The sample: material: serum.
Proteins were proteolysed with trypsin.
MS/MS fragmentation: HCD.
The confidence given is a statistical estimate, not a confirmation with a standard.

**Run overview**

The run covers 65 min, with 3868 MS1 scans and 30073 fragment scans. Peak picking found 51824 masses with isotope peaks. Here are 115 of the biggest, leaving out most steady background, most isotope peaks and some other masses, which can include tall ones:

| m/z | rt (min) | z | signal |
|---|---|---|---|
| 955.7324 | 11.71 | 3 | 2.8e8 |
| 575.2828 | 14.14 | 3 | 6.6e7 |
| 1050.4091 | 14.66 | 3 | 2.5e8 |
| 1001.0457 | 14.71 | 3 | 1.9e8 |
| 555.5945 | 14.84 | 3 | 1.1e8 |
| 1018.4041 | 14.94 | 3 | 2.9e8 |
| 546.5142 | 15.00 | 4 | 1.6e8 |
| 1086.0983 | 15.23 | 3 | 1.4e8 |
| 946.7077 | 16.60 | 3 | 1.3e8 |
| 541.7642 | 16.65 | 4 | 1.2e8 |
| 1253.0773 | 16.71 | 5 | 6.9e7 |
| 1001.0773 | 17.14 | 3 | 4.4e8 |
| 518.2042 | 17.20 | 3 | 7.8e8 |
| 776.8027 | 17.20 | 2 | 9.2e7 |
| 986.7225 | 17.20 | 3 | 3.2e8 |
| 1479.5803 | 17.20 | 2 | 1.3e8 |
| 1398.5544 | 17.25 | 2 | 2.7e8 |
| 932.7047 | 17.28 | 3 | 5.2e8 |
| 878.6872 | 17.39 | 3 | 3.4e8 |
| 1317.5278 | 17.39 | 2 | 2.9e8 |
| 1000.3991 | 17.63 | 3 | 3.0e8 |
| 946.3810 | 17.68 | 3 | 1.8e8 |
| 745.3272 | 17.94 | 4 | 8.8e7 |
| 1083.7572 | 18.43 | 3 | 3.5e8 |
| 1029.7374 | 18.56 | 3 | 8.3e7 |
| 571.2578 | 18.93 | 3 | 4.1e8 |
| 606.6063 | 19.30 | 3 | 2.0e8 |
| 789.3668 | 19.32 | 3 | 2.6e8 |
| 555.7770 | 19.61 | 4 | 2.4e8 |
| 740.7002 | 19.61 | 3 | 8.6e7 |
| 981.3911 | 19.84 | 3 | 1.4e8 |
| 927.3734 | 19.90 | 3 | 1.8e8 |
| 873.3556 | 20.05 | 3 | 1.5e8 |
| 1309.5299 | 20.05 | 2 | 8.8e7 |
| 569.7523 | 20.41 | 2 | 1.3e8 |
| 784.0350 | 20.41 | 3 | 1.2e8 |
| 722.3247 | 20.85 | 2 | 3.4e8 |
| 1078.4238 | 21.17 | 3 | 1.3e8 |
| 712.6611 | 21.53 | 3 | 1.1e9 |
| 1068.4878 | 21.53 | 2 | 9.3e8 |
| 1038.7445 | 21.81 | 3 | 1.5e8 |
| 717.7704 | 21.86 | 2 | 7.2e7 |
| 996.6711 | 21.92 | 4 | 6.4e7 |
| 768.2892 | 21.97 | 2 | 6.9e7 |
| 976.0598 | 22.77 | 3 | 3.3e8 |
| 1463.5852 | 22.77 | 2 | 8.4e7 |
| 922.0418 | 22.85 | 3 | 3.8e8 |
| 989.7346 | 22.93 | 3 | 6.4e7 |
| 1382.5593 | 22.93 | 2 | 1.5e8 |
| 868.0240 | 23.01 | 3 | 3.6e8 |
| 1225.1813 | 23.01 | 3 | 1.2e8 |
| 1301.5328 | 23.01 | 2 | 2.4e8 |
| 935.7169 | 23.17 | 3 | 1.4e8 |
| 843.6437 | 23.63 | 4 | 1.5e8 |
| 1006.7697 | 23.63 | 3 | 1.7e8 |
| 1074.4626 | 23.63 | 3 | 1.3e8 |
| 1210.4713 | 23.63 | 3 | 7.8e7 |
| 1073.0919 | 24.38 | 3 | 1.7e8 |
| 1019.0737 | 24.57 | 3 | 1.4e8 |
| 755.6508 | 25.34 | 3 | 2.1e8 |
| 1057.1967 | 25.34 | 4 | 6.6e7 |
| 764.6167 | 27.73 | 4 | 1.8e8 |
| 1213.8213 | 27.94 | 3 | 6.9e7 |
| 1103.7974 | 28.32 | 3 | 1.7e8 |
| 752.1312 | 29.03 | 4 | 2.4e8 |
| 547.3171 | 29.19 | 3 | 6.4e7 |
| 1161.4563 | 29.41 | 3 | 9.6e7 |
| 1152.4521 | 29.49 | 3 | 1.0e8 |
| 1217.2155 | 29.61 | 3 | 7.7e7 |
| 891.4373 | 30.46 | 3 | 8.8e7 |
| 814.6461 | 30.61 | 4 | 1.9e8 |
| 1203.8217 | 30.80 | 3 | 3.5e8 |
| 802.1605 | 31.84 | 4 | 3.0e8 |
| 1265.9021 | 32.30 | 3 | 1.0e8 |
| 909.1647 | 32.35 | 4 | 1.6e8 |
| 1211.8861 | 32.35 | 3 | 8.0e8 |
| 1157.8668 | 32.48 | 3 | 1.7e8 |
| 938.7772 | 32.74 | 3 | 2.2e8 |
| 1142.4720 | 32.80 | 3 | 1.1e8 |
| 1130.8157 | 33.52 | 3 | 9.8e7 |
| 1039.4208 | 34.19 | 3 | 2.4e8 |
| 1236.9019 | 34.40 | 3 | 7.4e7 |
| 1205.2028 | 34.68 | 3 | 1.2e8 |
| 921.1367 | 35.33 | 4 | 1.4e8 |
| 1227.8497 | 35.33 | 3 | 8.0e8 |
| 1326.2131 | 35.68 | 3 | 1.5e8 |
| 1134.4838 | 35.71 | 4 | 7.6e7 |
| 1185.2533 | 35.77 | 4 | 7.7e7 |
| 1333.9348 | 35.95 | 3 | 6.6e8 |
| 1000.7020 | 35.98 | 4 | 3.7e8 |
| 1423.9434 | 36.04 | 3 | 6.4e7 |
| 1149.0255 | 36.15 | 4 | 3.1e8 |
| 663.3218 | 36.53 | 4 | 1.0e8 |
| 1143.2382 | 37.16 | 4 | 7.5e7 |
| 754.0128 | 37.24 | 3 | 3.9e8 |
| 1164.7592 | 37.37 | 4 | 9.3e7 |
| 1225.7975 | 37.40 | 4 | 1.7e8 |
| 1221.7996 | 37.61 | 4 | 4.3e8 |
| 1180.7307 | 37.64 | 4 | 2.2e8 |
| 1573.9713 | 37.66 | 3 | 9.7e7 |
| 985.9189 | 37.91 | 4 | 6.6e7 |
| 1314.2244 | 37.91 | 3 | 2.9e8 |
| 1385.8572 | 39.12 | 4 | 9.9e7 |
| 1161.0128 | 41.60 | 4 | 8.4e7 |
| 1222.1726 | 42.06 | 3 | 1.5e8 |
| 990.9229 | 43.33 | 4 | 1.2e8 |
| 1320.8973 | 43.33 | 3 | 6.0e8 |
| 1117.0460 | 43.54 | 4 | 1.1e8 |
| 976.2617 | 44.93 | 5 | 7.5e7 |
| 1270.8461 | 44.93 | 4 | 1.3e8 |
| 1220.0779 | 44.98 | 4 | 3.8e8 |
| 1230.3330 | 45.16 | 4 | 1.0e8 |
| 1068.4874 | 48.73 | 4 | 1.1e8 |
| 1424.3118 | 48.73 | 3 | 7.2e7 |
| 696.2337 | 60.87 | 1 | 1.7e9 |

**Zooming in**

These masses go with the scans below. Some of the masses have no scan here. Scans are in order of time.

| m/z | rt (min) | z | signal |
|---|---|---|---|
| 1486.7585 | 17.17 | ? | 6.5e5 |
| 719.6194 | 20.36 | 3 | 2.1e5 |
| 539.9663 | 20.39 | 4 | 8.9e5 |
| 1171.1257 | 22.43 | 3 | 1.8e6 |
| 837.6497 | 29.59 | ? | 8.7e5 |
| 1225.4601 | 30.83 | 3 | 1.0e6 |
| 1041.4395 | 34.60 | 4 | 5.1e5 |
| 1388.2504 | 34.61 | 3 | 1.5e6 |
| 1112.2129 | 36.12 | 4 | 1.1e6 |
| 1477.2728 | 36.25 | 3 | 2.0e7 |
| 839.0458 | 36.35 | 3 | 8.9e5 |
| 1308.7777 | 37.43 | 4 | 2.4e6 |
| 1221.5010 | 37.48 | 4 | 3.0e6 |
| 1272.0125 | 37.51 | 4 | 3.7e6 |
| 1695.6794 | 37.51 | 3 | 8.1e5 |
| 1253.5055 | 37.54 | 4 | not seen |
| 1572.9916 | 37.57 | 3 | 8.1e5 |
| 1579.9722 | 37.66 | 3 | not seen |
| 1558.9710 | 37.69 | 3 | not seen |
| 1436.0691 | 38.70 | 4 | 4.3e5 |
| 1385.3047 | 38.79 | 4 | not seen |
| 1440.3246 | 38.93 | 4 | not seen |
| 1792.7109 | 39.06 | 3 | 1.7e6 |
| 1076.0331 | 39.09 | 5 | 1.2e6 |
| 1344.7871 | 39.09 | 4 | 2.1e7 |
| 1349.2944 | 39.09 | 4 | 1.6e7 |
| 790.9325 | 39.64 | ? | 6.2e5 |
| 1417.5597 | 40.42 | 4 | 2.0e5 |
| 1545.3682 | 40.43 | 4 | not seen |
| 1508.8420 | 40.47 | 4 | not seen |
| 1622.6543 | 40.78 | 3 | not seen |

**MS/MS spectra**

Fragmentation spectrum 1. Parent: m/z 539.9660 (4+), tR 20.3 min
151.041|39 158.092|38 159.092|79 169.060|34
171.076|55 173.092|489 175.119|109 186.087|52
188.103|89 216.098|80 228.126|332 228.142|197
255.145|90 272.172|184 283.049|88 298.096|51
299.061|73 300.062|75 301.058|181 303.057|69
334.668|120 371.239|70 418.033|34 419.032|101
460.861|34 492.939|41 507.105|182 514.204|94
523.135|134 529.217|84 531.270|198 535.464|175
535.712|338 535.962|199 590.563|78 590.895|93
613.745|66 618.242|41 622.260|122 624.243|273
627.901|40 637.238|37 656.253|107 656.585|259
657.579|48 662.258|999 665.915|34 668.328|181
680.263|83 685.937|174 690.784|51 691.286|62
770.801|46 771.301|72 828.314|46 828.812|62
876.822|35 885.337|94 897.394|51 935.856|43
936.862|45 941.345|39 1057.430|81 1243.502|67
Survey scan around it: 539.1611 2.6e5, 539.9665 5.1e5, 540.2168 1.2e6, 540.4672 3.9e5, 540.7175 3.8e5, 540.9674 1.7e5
Marked peaks:
662.258 → y15(3+)
173.092 → b2
535.712 → prec-NH3(4+)
624.243 → y14(3+)
535.962 → prec-NH3(4+)+i
531.270 → y4
272.172 → y2
668.328 → y5
535.464 → prec-H2O(4+)
685.937 → y16(3+)
622.260 → y9(2+)
334.668 → y5(2+)
175.119 → y1
885.337 → y13(2+)
514.204 → y11(3+)
590.895 → y13(3+)+i
255.145 → y2-NH3
188.103 → int NT-CO
529.217 → y8(2+)
1057.430 → y8
216.098 → int NT
159.092 → imm W
590.563 → y13(3+)
771.301 → y11(2+)+i
371.239 → y3
1243.502 → y9
613.745 → y9-NH3(2+)
828.812 → y12(2+)+i
691.286 → y10(2+)+i
186.087 → int AN
298.096 → int C[+57.0215]H
690.784 → y10(2+)
897.394 → y7
828.314 → y12(2+)
770.801 → y11(2+)
935.856 → y14(2+)
158.092 → y1-NH3
876.822 → y13-NH3(2+)
460.861 → y10(3+)
Best match: TANTNDC[+57.0215]HWC[+57.0215]NDHC[+57.0215]VPR
Est. probability: 99%

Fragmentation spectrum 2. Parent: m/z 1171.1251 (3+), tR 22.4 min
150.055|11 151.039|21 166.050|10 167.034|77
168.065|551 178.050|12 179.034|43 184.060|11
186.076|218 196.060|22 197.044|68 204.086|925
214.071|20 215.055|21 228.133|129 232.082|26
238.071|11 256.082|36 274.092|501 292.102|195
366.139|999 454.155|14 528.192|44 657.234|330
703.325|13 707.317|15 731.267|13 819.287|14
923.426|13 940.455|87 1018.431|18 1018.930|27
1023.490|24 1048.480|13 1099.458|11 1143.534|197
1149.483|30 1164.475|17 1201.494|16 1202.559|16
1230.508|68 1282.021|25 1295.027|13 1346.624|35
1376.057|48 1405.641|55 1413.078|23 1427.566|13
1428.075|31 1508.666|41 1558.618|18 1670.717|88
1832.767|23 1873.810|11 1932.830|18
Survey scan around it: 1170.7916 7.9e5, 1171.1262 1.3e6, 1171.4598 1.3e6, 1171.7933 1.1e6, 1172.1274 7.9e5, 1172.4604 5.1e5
Marked peaks: none made
Best match: no confident match

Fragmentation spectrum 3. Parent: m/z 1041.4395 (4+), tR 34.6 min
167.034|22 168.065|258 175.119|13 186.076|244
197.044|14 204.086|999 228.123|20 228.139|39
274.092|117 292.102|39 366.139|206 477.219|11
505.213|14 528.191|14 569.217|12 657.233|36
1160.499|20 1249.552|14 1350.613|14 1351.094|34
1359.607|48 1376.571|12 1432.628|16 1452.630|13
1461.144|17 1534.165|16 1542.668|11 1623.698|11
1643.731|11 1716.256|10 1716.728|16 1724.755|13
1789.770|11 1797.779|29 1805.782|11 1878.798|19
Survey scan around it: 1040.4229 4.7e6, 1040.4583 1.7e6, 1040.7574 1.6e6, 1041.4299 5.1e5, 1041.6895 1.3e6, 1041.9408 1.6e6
Marked peaks: none made
Best match: no confident match

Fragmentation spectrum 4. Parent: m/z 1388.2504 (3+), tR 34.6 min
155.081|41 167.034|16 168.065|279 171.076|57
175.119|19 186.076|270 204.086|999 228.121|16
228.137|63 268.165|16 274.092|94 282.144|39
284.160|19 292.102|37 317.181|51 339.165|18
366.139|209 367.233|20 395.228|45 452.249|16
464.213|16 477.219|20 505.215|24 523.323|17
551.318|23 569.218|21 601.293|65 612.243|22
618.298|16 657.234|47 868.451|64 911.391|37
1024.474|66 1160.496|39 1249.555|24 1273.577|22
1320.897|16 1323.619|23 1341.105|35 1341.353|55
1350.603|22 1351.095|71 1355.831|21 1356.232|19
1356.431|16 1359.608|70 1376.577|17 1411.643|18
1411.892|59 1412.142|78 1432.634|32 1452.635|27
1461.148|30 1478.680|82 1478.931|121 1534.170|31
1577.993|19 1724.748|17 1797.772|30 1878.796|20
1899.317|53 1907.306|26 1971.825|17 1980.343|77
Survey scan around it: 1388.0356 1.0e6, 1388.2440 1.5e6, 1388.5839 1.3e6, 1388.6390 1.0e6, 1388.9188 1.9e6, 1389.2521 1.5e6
Marked peaks: none made
Best match: unassigned

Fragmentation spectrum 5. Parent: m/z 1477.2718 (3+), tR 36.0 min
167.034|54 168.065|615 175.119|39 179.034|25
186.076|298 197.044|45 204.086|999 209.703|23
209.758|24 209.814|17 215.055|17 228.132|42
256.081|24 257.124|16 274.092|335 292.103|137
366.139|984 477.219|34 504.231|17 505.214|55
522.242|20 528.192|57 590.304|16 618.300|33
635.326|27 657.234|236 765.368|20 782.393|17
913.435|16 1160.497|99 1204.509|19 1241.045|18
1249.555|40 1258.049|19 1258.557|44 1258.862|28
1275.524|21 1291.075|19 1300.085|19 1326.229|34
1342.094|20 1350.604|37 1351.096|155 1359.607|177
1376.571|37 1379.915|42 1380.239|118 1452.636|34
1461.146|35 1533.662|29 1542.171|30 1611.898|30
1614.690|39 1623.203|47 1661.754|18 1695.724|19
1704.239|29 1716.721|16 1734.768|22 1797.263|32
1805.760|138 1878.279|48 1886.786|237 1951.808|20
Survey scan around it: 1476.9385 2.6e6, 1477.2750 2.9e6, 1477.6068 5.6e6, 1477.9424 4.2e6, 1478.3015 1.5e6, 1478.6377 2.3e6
Marked peaks: none made
Best match: no reliable match

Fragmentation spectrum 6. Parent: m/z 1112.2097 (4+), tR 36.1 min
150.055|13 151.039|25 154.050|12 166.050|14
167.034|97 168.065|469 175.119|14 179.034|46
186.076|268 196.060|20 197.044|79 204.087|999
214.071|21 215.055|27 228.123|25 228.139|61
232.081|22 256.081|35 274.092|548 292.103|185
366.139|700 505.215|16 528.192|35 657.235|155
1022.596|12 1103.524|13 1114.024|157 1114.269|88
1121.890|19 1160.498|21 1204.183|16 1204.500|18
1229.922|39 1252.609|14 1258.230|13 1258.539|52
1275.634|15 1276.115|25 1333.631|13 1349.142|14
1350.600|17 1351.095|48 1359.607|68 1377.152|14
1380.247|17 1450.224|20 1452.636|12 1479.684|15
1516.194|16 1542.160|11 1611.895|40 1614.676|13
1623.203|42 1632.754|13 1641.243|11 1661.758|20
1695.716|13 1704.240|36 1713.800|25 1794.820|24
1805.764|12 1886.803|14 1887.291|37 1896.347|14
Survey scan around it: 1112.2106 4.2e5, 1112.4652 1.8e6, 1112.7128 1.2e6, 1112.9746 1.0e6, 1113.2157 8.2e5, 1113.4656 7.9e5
Marked peaks: none made
Best match: no confident match

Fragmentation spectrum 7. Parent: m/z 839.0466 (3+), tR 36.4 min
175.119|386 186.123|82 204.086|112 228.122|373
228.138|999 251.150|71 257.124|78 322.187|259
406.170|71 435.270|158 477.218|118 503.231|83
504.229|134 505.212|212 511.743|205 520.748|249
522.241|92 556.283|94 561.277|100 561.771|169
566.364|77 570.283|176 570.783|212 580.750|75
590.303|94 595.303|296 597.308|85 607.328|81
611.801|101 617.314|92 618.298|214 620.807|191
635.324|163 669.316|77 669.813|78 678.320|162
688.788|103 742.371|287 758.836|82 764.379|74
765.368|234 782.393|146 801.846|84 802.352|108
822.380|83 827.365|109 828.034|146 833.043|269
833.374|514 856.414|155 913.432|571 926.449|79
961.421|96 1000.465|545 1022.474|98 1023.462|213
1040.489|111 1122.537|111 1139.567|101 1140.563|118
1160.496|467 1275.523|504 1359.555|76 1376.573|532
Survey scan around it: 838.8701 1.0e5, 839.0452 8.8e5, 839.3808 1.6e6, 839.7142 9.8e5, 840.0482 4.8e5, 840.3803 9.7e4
Marked peaks:
913.432 → y7
1000.465 → y8
1376.573 → y11
833.374 → prec-NH3(3+)
1275.523 → y10
1160.496 → y9
175.119 → y1
595.303 → y4
742.371 → y5
833.043 → prec-H2O(3+)
322.187 → y2
520.748 → b9(2+)
765.368 → b6-NH3
618.298 → b5-NH3
1023.462 → b9-NH3
505.212 → b4-NH3
570.783 → b10(2+)+i
511.743 → b9-H2O(2+)
620.807 → b11(2+)
570.283 → b10(2+)
561.771 → b10-NH3(2+)
635.324 → b5
678.320 → b12(2+)
435.270 → y3
856.414 → y6
782.393 → b6
504.229 → b4-H2O
1140.563 → b10+i
1122.537 → b10-NH3
1040.489 → b9
802.352 → b14(2+)+i
688.788 → y11(2+)
1139.567 → b10
611.801 → b11-H2O(2+)
561.277 → b10-H2O(2+)
1022.474 → b9-H2O
522.241 → b4
617.314 → b5-H2O
801.846 → b14(2+)
607.328 → a5
926.449 → b8
669.813 → b12-H2O(2+)+i
257.124 → b2
669.316 → b12-H2O(2+)
1359.555 → y11-NH3
580.750 → y9(2+)
764.379 → b6-H2O
251.150 → int HL
406.170 → int FGSN
Best match: QQQHLFGSNVTDC[+57.0215]SGNFC[+57.0215]LFR
Est. probability: 99%

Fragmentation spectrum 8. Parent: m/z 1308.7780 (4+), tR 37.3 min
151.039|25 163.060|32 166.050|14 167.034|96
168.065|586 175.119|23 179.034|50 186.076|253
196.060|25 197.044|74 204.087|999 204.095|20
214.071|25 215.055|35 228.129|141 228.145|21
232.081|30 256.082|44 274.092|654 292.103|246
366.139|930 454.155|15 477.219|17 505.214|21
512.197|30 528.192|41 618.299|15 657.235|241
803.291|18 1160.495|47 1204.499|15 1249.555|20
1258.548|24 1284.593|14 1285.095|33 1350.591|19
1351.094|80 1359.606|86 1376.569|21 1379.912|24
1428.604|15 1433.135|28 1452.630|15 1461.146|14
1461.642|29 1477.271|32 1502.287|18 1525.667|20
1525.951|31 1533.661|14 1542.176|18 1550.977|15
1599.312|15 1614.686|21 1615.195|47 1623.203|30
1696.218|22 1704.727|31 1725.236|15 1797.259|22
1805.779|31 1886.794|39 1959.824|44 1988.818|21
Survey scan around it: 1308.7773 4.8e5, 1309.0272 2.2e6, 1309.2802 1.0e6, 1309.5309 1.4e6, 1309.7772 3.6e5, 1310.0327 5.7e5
Marked peaks: none made
Best match: no peptide assigned

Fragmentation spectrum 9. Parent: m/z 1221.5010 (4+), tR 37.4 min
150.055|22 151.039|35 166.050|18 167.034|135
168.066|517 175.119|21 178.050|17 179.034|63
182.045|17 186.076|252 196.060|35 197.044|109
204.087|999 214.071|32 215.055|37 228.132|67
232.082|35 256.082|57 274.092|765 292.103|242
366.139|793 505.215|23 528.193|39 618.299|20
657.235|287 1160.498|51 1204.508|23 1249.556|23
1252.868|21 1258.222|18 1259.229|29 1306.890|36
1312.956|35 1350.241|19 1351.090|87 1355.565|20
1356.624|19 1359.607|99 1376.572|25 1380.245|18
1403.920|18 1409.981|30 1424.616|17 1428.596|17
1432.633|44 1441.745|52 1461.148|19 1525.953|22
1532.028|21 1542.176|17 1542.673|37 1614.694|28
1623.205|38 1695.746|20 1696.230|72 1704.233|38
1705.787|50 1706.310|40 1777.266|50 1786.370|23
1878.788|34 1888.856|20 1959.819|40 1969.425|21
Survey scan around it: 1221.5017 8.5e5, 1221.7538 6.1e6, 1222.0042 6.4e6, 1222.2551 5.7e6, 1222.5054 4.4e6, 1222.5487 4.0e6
Marked peaks: none made
Best match: no peptide assigned

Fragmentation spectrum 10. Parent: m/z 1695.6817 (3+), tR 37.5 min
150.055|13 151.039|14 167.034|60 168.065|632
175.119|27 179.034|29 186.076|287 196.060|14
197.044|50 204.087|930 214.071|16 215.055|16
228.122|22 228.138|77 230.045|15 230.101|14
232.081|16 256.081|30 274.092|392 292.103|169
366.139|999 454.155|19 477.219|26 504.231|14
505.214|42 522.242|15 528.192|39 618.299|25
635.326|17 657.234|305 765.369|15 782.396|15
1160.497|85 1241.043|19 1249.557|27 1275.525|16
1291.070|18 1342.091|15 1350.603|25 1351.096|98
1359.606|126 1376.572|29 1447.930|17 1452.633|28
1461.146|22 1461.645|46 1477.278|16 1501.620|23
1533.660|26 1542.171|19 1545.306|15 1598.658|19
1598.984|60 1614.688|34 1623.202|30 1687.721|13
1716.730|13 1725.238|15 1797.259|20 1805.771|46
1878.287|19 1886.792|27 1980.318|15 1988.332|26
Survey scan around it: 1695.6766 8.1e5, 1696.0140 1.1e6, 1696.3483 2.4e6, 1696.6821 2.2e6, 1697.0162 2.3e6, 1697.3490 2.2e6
Marked peaks:
366.139 → HexHexNAc
204.087 → HexNAc
168.065 → HexNAc-2H2O
274.092 → NeuAc-H2O
657.234 → HexHexNAcNeuAc
186.076 → HexNAc-H2O
292.103 → NeuAc
1359.606 → Y1(2+)
1160.497 → y9
1461.645 → Y2(2+)+i
505.214 → b4-NH3
528.192 → Hex2HexNAc
1623.202 → Y4(2+)
1376.572 → y11
175.119 → y1
618.299 → b5-NH3
1461.146 → Y2(2+)
1542.171 → Y3(2+)
635.326 → b5
1275.525 → y10
522.242 → b4
765.369 → b6-NH3
782.396 → b6
504.231 → b4-H2O
Best match: QQQHLFGSNVTDC[+57.0215]SGNFC[+57.0215]LFR, carrying an N-glycan of composition HexNAc5Hex6NeuAc2 (+2569.905 Da) at an undetermined site
Est. probability: 90%

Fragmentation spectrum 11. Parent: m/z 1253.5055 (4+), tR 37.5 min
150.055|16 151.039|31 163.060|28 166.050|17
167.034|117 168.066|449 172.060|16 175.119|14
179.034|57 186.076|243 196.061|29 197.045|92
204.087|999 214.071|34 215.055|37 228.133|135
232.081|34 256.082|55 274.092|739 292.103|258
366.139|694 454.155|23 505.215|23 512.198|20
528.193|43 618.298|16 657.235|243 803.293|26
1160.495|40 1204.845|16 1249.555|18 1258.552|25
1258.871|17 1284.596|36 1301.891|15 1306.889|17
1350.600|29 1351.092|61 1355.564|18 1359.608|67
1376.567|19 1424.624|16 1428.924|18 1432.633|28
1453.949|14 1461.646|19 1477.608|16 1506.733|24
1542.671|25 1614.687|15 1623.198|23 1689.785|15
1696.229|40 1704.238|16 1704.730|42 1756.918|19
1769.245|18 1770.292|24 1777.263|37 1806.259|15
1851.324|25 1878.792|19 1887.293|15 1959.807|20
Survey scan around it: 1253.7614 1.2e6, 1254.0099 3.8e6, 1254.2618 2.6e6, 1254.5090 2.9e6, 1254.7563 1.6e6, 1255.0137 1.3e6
Marked peaks: none made
Best match: no reliable match

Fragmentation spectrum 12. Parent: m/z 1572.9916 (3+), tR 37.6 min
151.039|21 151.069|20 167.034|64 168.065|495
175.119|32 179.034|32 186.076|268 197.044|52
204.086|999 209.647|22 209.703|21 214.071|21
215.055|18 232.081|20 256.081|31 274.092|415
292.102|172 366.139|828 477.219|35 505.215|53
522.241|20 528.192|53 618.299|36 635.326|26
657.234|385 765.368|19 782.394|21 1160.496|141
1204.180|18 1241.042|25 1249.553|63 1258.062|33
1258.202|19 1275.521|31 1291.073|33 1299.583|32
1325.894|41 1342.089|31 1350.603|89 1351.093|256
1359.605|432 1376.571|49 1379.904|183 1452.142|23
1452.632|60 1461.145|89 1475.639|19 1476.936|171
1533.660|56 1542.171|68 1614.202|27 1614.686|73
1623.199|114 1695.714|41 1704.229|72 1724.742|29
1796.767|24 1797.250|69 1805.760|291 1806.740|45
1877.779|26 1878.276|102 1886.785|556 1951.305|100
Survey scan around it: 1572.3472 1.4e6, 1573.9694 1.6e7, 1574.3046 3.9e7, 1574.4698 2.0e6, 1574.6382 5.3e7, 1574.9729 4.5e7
Marked peaks:
204.086 → HexNAc
366.139 → HexHexNAc
168.065 → HexNAc-2H2O
1359.605 → Y1(2+)
186.076 → HexNAc-H2O
1160.496 → y9
1623.199 → Y4(2+)
1461.145 → Y2(2+)
1704.229 → Y5(2+)
1542.171 → Y3(2+)
505.215 → b4-NH3
528.192 → Hex2HexNAc
1376.571 → y11
618.299 → b5-NH3
1258.062 → Y0(2+)
175.119 → y1
1275.521 → y10
635.326 → b5
782.394 → b6
522.241 → b4
765.368 → b6-NH3
1475.639 → y12
Best match: QQQHLFGSNVTDC[+57.0215]SGNFC[+57.0215]LFR, glycosylated (about 2200 Da of glycan, composition uncertain), taking the precursor as the M+2 isotope peak
Est. probability: 90%

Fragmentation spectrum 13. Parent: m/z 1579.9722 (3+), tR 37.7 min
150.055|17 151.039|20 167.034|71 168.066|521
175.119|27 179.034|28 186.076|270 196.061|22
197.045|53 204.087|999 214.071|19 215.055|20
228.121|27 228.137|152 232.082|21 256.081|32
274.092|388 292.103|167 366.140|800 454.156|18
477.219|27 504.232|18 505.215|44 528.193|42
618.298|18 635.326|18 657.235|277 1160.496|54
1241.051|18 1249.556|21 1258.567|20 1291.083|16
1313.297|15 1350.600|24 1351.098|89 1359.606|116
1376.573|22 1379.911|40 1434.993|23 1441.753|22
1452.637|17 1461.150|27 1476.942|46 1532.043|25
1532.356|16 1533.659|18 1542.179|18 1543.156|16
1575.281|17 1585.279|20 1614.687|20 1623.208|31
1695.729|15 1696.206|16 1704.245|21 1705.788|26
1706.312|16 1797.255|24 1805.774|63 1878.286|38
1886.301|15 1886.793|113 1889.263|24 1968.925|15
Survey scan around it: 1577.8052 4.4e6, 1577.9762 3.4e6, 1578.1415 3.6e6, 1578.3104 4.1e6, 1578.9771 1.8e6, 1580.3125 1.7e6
Marked peaks:
204.087 → HexNAc
366.140 → HexHexNAc
168.066 → HexNAc-2H2O
186.076 → HexNAc-H2O
1359.606 → Y1(2+)
1160.496 → y9
505.215 → b4-NH3
528.193 → Hex2HexNAc
1623.208 → Y4(2+)
1461.150 → Y2(2+)
175.119 → y1
1376.573 → y11
1704.245 → Y5(2+)
504.232 → b4-H2O
1542.179 → Y3(2+)
635.326 → b5
618.298 → b5-NH3
Best match: QQQHLFGSNVTDC[+57.0215]SGNFC[+57.0215]LFR with an N-glycan of about 2223 Da, composition not settled
Est. probability: 90%

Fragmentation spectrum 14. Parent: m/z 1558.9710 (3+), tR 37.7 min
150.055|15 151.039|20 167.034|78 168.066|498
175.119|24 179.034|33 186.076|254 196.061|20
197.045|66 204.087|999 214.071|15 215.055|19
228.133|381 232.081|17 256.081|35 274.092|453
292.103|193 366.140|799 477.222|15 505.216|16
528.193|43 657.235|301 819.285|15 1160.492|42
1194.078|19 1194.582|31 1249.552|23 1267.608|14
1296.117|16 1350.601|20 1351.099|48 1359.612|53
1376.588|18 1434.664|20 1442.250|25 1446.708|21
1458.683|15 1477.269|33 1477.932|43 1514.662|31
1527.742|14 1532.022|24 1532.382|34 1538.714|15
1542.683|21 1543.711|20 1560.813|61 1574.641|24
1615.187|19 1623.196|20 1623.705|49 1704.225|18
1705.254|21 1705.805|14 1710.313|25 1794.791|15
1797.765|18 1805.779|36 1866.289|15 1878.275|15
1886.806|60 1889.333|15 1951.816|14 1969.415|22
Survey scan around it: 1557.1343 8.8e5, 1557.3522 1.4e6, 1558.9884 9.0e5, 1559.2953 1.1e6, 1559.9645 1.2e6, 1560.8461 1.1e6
Marked peaks: none made
Best match: no peptide assigned

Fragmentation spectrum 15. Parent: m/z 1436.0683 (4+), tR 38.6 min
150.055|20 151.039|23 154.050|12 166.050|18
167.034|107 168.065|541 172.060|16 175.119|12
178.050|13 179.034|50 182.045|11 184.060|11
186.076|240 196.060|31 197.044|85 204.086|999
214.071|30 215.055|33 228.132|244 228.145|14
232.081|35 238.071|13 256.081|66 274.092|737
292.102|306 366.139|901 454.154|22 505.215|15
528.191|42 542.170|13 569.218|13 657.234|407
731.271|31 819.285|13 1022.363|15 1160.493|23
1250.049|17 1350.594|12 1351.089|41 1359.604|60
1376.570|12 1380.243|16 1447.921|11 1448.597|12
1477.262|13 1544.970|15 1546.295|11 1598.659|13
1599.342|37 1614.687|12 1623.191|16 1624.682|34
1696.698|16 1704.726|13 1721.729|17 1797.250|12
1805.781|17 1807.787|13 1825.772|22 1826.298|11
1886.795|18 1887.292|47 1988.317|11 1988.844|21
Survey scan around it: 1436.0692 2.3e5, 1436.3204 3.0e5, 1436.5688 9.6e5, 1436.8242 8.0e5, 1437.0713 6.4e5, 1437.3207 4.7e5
Marked peaks: none made
Best match: no reliable match

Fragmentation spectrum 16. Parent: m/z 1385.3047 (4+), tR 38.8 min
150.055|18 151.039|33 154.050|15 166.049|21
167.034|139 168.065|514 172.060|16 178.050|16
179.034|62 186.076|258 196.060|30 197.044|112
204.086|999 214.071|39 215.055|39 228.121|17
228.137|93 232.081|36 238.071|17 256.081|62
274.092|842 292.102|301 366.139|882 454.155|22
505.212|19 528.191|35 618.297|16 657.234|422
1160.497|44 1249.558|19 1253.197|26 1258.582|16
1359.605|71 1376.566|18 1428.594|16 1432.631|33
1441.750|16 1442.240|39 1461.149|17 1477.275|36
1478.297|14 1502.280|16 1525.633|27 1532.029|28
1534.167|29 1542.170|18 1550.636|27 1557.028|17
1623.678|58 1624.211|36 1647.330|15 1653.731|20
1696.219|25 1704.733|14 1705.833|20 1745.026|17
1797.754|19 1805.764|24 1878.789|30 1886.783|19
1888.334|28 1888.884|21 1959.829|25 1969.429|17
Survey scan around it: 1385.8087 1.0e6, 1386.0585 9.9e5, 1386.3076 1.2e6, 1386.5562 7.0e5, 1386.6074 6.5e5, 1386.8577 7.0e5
Marked peaks: none made
Best match: unidentified

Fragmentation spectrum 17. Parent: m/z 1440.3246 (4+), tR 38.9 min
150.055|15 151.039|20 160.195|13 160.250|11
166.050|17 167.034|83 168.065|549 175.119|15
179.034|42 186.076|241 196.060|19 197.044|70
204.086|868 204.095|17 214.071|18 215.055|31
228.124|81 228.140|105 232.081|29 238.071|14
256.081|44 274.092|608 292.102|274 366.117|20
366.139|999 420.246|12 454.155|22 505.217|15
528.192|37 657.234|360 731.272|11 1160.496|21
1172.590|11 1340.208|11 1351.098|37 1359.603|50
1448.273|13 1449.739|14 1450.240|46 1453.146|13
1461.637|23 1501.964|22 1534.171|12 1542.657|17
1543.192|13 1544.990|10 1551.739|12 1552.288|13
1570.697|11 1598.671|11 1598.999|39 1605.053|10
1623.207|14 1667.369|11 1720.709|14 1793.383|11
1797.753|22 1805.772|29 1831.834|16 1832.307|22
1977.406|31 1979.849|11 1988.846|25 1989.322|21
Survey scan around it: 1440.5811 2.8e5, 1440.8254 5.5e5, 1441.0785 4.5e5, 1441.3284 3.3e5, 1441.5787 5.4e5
Marked peaks: none made
Best match: not identified

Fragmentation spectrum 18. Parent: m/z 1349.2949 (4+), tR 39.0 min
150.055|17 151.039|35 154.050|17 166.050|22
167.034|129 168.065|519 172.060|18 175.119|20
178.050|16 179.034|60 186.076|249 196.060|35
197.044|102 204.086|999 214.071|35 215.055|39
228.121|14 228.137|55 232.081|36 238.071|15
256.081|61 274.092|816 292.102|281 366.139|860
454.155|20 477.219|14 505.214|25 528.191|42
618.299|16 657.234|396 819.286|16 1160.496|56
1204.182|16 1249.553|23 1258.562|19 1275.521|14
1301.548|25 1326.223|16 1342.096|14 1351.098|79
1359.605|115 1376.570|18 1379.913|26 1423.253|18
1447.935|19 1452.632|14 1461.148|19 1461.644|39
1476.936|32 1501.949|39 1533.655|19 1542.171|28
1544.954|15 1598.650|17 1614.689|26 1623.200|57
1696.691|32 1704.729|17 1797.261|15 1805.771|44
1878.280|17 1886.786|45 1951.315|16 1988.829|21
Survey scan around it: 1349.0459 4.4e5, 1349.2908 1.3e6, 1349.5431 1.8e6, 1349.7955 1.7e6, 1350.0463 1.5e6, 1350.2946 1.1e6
Marked peaks:
204.086 → HexNAc
366.139 → HexHexNAc
274.092 → NeuAc-H2O
168.065 → HexNAc-2H2O
657.234 → HexHexNAcNeuAc
292.102 → NeuAc
186.076 → HexNAc-H2O
1359.605 → Y1(2+)
1623.200 → Y4(2+)
1160.496 → y9
528.191 → Hex2HexNAc
1461.644 → Y2(2+)+i
1542.171 → Y3(2+)
505.214 → b4-NH3
175.119 → y1
1461.148 → Y2(2+)
1376.570 → y11
618.299 → b5-NH3
1275.521 → y10
Best match: QQQHLFGSNVTDC[+57.0215]SGNFC[+57.0215]LFR plus an N-glycan near 2879 Da; its composition is open
Est. probability: 90%

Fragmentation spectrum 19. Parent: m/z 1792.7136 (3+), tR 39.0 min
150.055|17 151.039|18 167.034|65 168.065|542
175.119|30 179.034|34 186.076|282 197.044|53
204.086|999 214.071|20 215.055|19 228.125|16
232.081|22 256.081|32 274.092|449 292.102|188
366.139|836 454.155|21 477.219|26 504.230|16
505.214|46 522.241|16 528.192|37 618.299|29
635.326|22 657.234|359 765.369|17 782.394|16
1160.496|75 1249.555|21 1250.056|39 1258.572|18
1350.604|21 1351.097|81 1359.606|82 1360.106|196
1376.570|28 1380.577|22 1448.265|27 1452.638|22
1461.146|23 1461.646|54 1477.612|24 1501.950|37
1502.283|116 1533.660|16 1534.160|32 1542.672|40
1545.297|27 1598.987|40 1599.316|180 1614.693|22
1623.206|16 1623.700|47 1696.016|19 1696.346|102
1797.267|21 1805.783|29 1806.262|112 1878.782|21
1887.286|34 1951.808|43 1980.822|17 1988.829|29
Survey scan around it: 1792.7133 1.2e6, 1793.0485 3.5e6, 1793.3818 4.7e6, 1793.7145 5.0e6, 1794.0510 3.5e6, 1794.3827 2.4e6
Marked peaks:
204.086 → HexNAc
366.139 → HexHexNAc
168.065 → HexNAc-2H2O
274.092 → NeuAc-H2O
657.234 → HexHexNAcNeuAc
186.076 → HexNAc-H2O
1360.106 → Y1(2+)+i
292.102 → NeuAc
1359.606 → Y1(2+)
1160.496 → y9
1461.646 → Y2(2+)+i
1623.700 → Y4(2+)+i
505.214 → b4-NH3
528.192 → Hex2HexNAc
175.119 → y1
618.299 → b5-NH3
1376.570 → y11
1461.146 → Y2(2+)
635.326 → b5
765.369 → b6-NH3
782.394 → b6
504.230 → b4-H2O
1623.206 → Y4(2+)
522.241 → b4
Best match: QQQHLFGSNVTDC[+57.0215]SGNFC[+57.0215]LFR with an N-glycan of composition HexNAc5Hex6NeuAc3 (+2861.000 Da); the site is not settled
Est. probability: 90%

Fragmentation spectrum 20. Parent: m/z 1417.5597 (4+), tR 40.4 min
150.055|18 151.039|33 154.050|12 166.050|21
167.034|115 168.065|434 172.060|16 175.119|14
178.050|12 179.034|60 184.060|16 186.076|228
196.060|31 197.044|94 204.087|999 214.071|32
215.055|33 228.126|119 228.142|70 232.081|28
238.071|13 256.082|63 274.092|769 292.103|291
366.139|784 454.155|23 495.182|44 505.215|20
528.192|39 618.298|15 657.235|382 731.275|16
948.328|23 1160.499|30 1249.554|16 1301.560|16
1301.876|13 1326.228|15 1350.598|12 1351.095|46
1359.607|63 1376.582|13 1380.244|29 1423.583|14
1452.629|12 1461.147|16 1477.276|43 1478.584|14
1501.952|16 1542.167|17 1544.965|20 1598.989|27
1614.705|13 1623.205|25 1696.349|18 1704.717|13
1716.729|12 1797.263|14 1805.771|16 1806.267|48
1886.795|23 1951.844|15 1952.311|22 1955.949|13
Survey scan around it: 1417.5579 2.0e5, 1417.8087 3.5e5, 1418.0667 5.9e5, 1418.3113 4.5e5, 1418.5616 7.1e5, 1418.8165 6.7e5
Marked peaks: none made
Best match: unidentified

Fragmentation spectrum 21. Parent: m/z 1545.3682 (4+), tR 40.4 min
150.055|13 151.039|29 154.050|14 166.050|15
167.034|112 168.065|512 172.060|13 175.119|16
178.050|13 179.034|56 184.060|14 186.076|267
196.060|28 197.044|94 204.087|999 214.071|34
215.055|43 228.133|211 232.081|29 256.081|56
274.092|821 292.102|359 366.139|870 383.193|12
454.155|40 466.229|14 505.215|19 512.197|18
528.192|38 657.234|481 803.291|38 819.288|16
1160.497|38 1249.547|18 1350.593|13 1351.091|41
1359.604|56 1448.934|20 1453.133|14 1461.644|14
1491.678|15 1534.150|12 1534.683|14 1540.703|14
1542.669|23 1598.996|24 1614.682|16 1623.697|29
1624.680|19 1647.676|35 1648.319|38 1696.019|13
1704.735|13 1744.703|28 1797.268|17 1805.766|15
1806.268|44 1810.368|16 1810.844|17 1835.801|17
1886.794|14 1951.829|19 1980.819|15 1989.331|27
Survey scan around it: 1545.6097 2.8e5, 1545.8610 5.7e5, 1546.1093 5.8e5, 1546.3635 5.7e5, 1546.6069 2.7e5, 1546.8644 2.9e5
Marked peaks: none made
Best match: not identified

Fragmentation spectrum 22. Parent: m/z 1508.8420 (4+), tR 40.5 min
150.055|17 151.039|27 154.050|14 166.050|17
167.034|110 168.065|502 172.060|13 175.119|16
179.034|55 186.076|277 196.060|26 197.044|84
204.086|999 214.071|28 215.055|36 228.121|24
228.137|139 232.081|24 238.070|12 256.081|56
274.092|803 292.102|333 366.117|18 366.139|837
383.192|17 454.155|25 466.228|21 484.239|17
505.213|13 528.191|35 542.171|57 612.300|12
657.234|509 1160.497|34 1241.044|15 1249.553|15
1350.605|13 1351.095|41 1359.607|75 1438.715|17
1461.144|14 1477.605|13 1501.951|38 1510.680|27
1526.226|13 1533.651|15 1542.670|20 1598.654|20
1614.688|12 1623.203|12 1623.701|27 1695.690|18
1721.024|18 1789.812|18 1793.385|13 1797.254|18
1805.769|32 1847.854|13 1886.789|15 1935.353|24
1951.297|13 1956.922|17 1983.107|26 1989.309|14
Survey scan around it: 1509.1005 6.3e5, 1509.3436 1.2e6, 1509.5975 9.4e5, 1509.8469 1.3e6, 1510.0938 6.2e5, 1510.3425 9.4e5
Marked peaks: none made
Best match: none found

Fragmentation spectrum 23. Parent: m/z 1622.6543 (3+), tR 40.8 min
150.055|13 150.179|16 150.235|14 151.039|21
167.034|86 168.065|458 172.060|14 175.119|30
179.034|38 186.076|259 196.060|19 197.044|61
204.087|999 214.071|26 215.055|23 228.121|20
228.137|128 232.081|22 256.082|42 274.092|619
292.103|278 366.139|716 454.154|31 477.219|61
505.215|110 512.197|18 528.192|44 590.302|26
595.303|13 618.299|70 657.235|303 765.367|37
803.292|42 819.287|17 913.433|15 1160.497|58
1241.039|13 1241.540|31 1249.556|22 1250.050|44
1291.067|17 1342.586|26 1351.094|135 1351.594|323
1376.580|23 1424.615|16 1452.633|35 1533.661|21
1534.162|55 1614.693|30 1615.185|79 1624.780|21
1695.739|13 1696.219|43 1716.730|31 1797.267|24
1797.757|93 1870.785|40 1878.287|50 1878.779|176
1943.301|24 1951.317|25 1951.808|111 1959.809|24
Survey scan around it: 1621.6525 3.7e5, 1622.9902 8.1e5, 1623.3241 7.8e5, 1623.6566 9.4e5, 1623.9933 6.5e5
Marked peaks: none made
Best match: no confident match

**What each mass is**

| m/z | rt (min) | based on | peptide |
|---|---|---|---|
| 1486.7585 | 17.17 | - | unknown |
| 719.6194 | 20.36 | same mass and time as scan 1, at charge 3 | TANTNDC[+57.0215]HWC[+57.0215]NDHC[+57.0215]VPR |
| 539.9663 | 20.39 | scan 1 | TANTNDC[+57.0215]HWC[+57.0215]NDHC[+57.0215]VPR |
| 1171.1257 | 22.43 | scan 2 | unknown |
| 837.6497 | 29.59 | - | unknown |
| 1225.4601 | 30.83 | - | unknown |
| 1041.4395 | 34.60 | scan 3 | unknown |
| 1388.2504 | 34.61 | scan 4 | unknown |
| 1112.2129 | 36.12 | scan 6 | unknown |
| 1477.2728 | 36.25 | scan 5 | unknown |
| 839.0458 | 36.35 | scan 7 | QQQHLFGSNVTDC[+57.0215]SGNFC[+57.0215]LFR |
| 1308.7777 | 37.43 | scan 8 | unknown |
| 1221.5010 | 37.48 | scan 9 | unknown |
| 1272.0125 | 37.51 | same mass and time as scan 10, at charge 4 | QQQHLFGSNVTDC[+57.0215]SGNFC[+57.0215]LFR with an N-glycan of composition HexNAc5Hex6NeuAc2 (+2569.905 Da) (unlocalised) |
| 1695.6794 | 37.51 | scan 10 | QQQHLFGSNVTDC[+57.0215]SGNFC[+57.0215]LFR plus an N-glycan of composition HexNAc5Hex6NeuAc2 (+2569.905 Da), site not determined |
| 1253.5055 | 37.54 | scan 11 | unknown |
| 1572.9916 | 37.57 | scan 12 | QQQHLFGSNVTDC[+57.0215]SGNFC[+57.0215]LFR with an N-glycan of about 2200 Da, composition not settled, taking the precursor as the M+2 isotope peak |
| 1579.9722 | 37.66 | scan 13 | QQQHLFGSNVTDC[+57.0215]SGNFC[+57.0215]LFR with an N-glycan of about 2223 Da, composition not settled |
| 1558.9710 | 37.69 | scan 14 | unknown |
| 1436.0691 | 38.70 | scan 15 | unknown |
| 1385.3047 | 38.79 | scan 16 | unknown |
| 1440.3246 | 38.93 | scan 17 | unknown |
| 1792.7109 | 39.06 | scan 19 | QQQHLFGSNVTDC[+57.0215]SGNFC[+57.0215]LFR with an N-glycan of composition HexNAc5Hex6NeuAc3 (+2861.000 Da) (unlocalised) |
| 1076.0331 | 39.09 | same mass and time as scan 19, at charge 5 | QQQHLFGSNVTDC[+57.0215]SGNFC[+57.0215]LFR, carrying an N-glycan of composition HexNAc5Hex6NeuAc3 (+2861.000 Da) at an undetermined site |
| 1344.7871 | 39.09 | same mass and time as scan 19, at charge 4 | QQQHLFGSNVTDC[+57.0215]SGNFC[+57.0215]LFR with an N-glycan of composition HexNAc5Hex6NeuAc3 (+2861.000 Da); the site is not settled |
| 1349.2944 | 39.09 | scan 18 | QQQHLFGSNVTDC[+57.0215]SGNFC[+57.0215]LFR carrying about 2879 Da of N-glycan of unsettled composition |
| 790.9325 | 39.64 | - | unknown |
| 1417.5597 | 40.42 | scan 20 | unknown |
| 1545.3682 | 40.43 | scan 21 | unknown |
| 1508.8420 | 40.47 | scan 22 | unknown |
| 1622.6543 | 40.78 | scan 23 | unknown |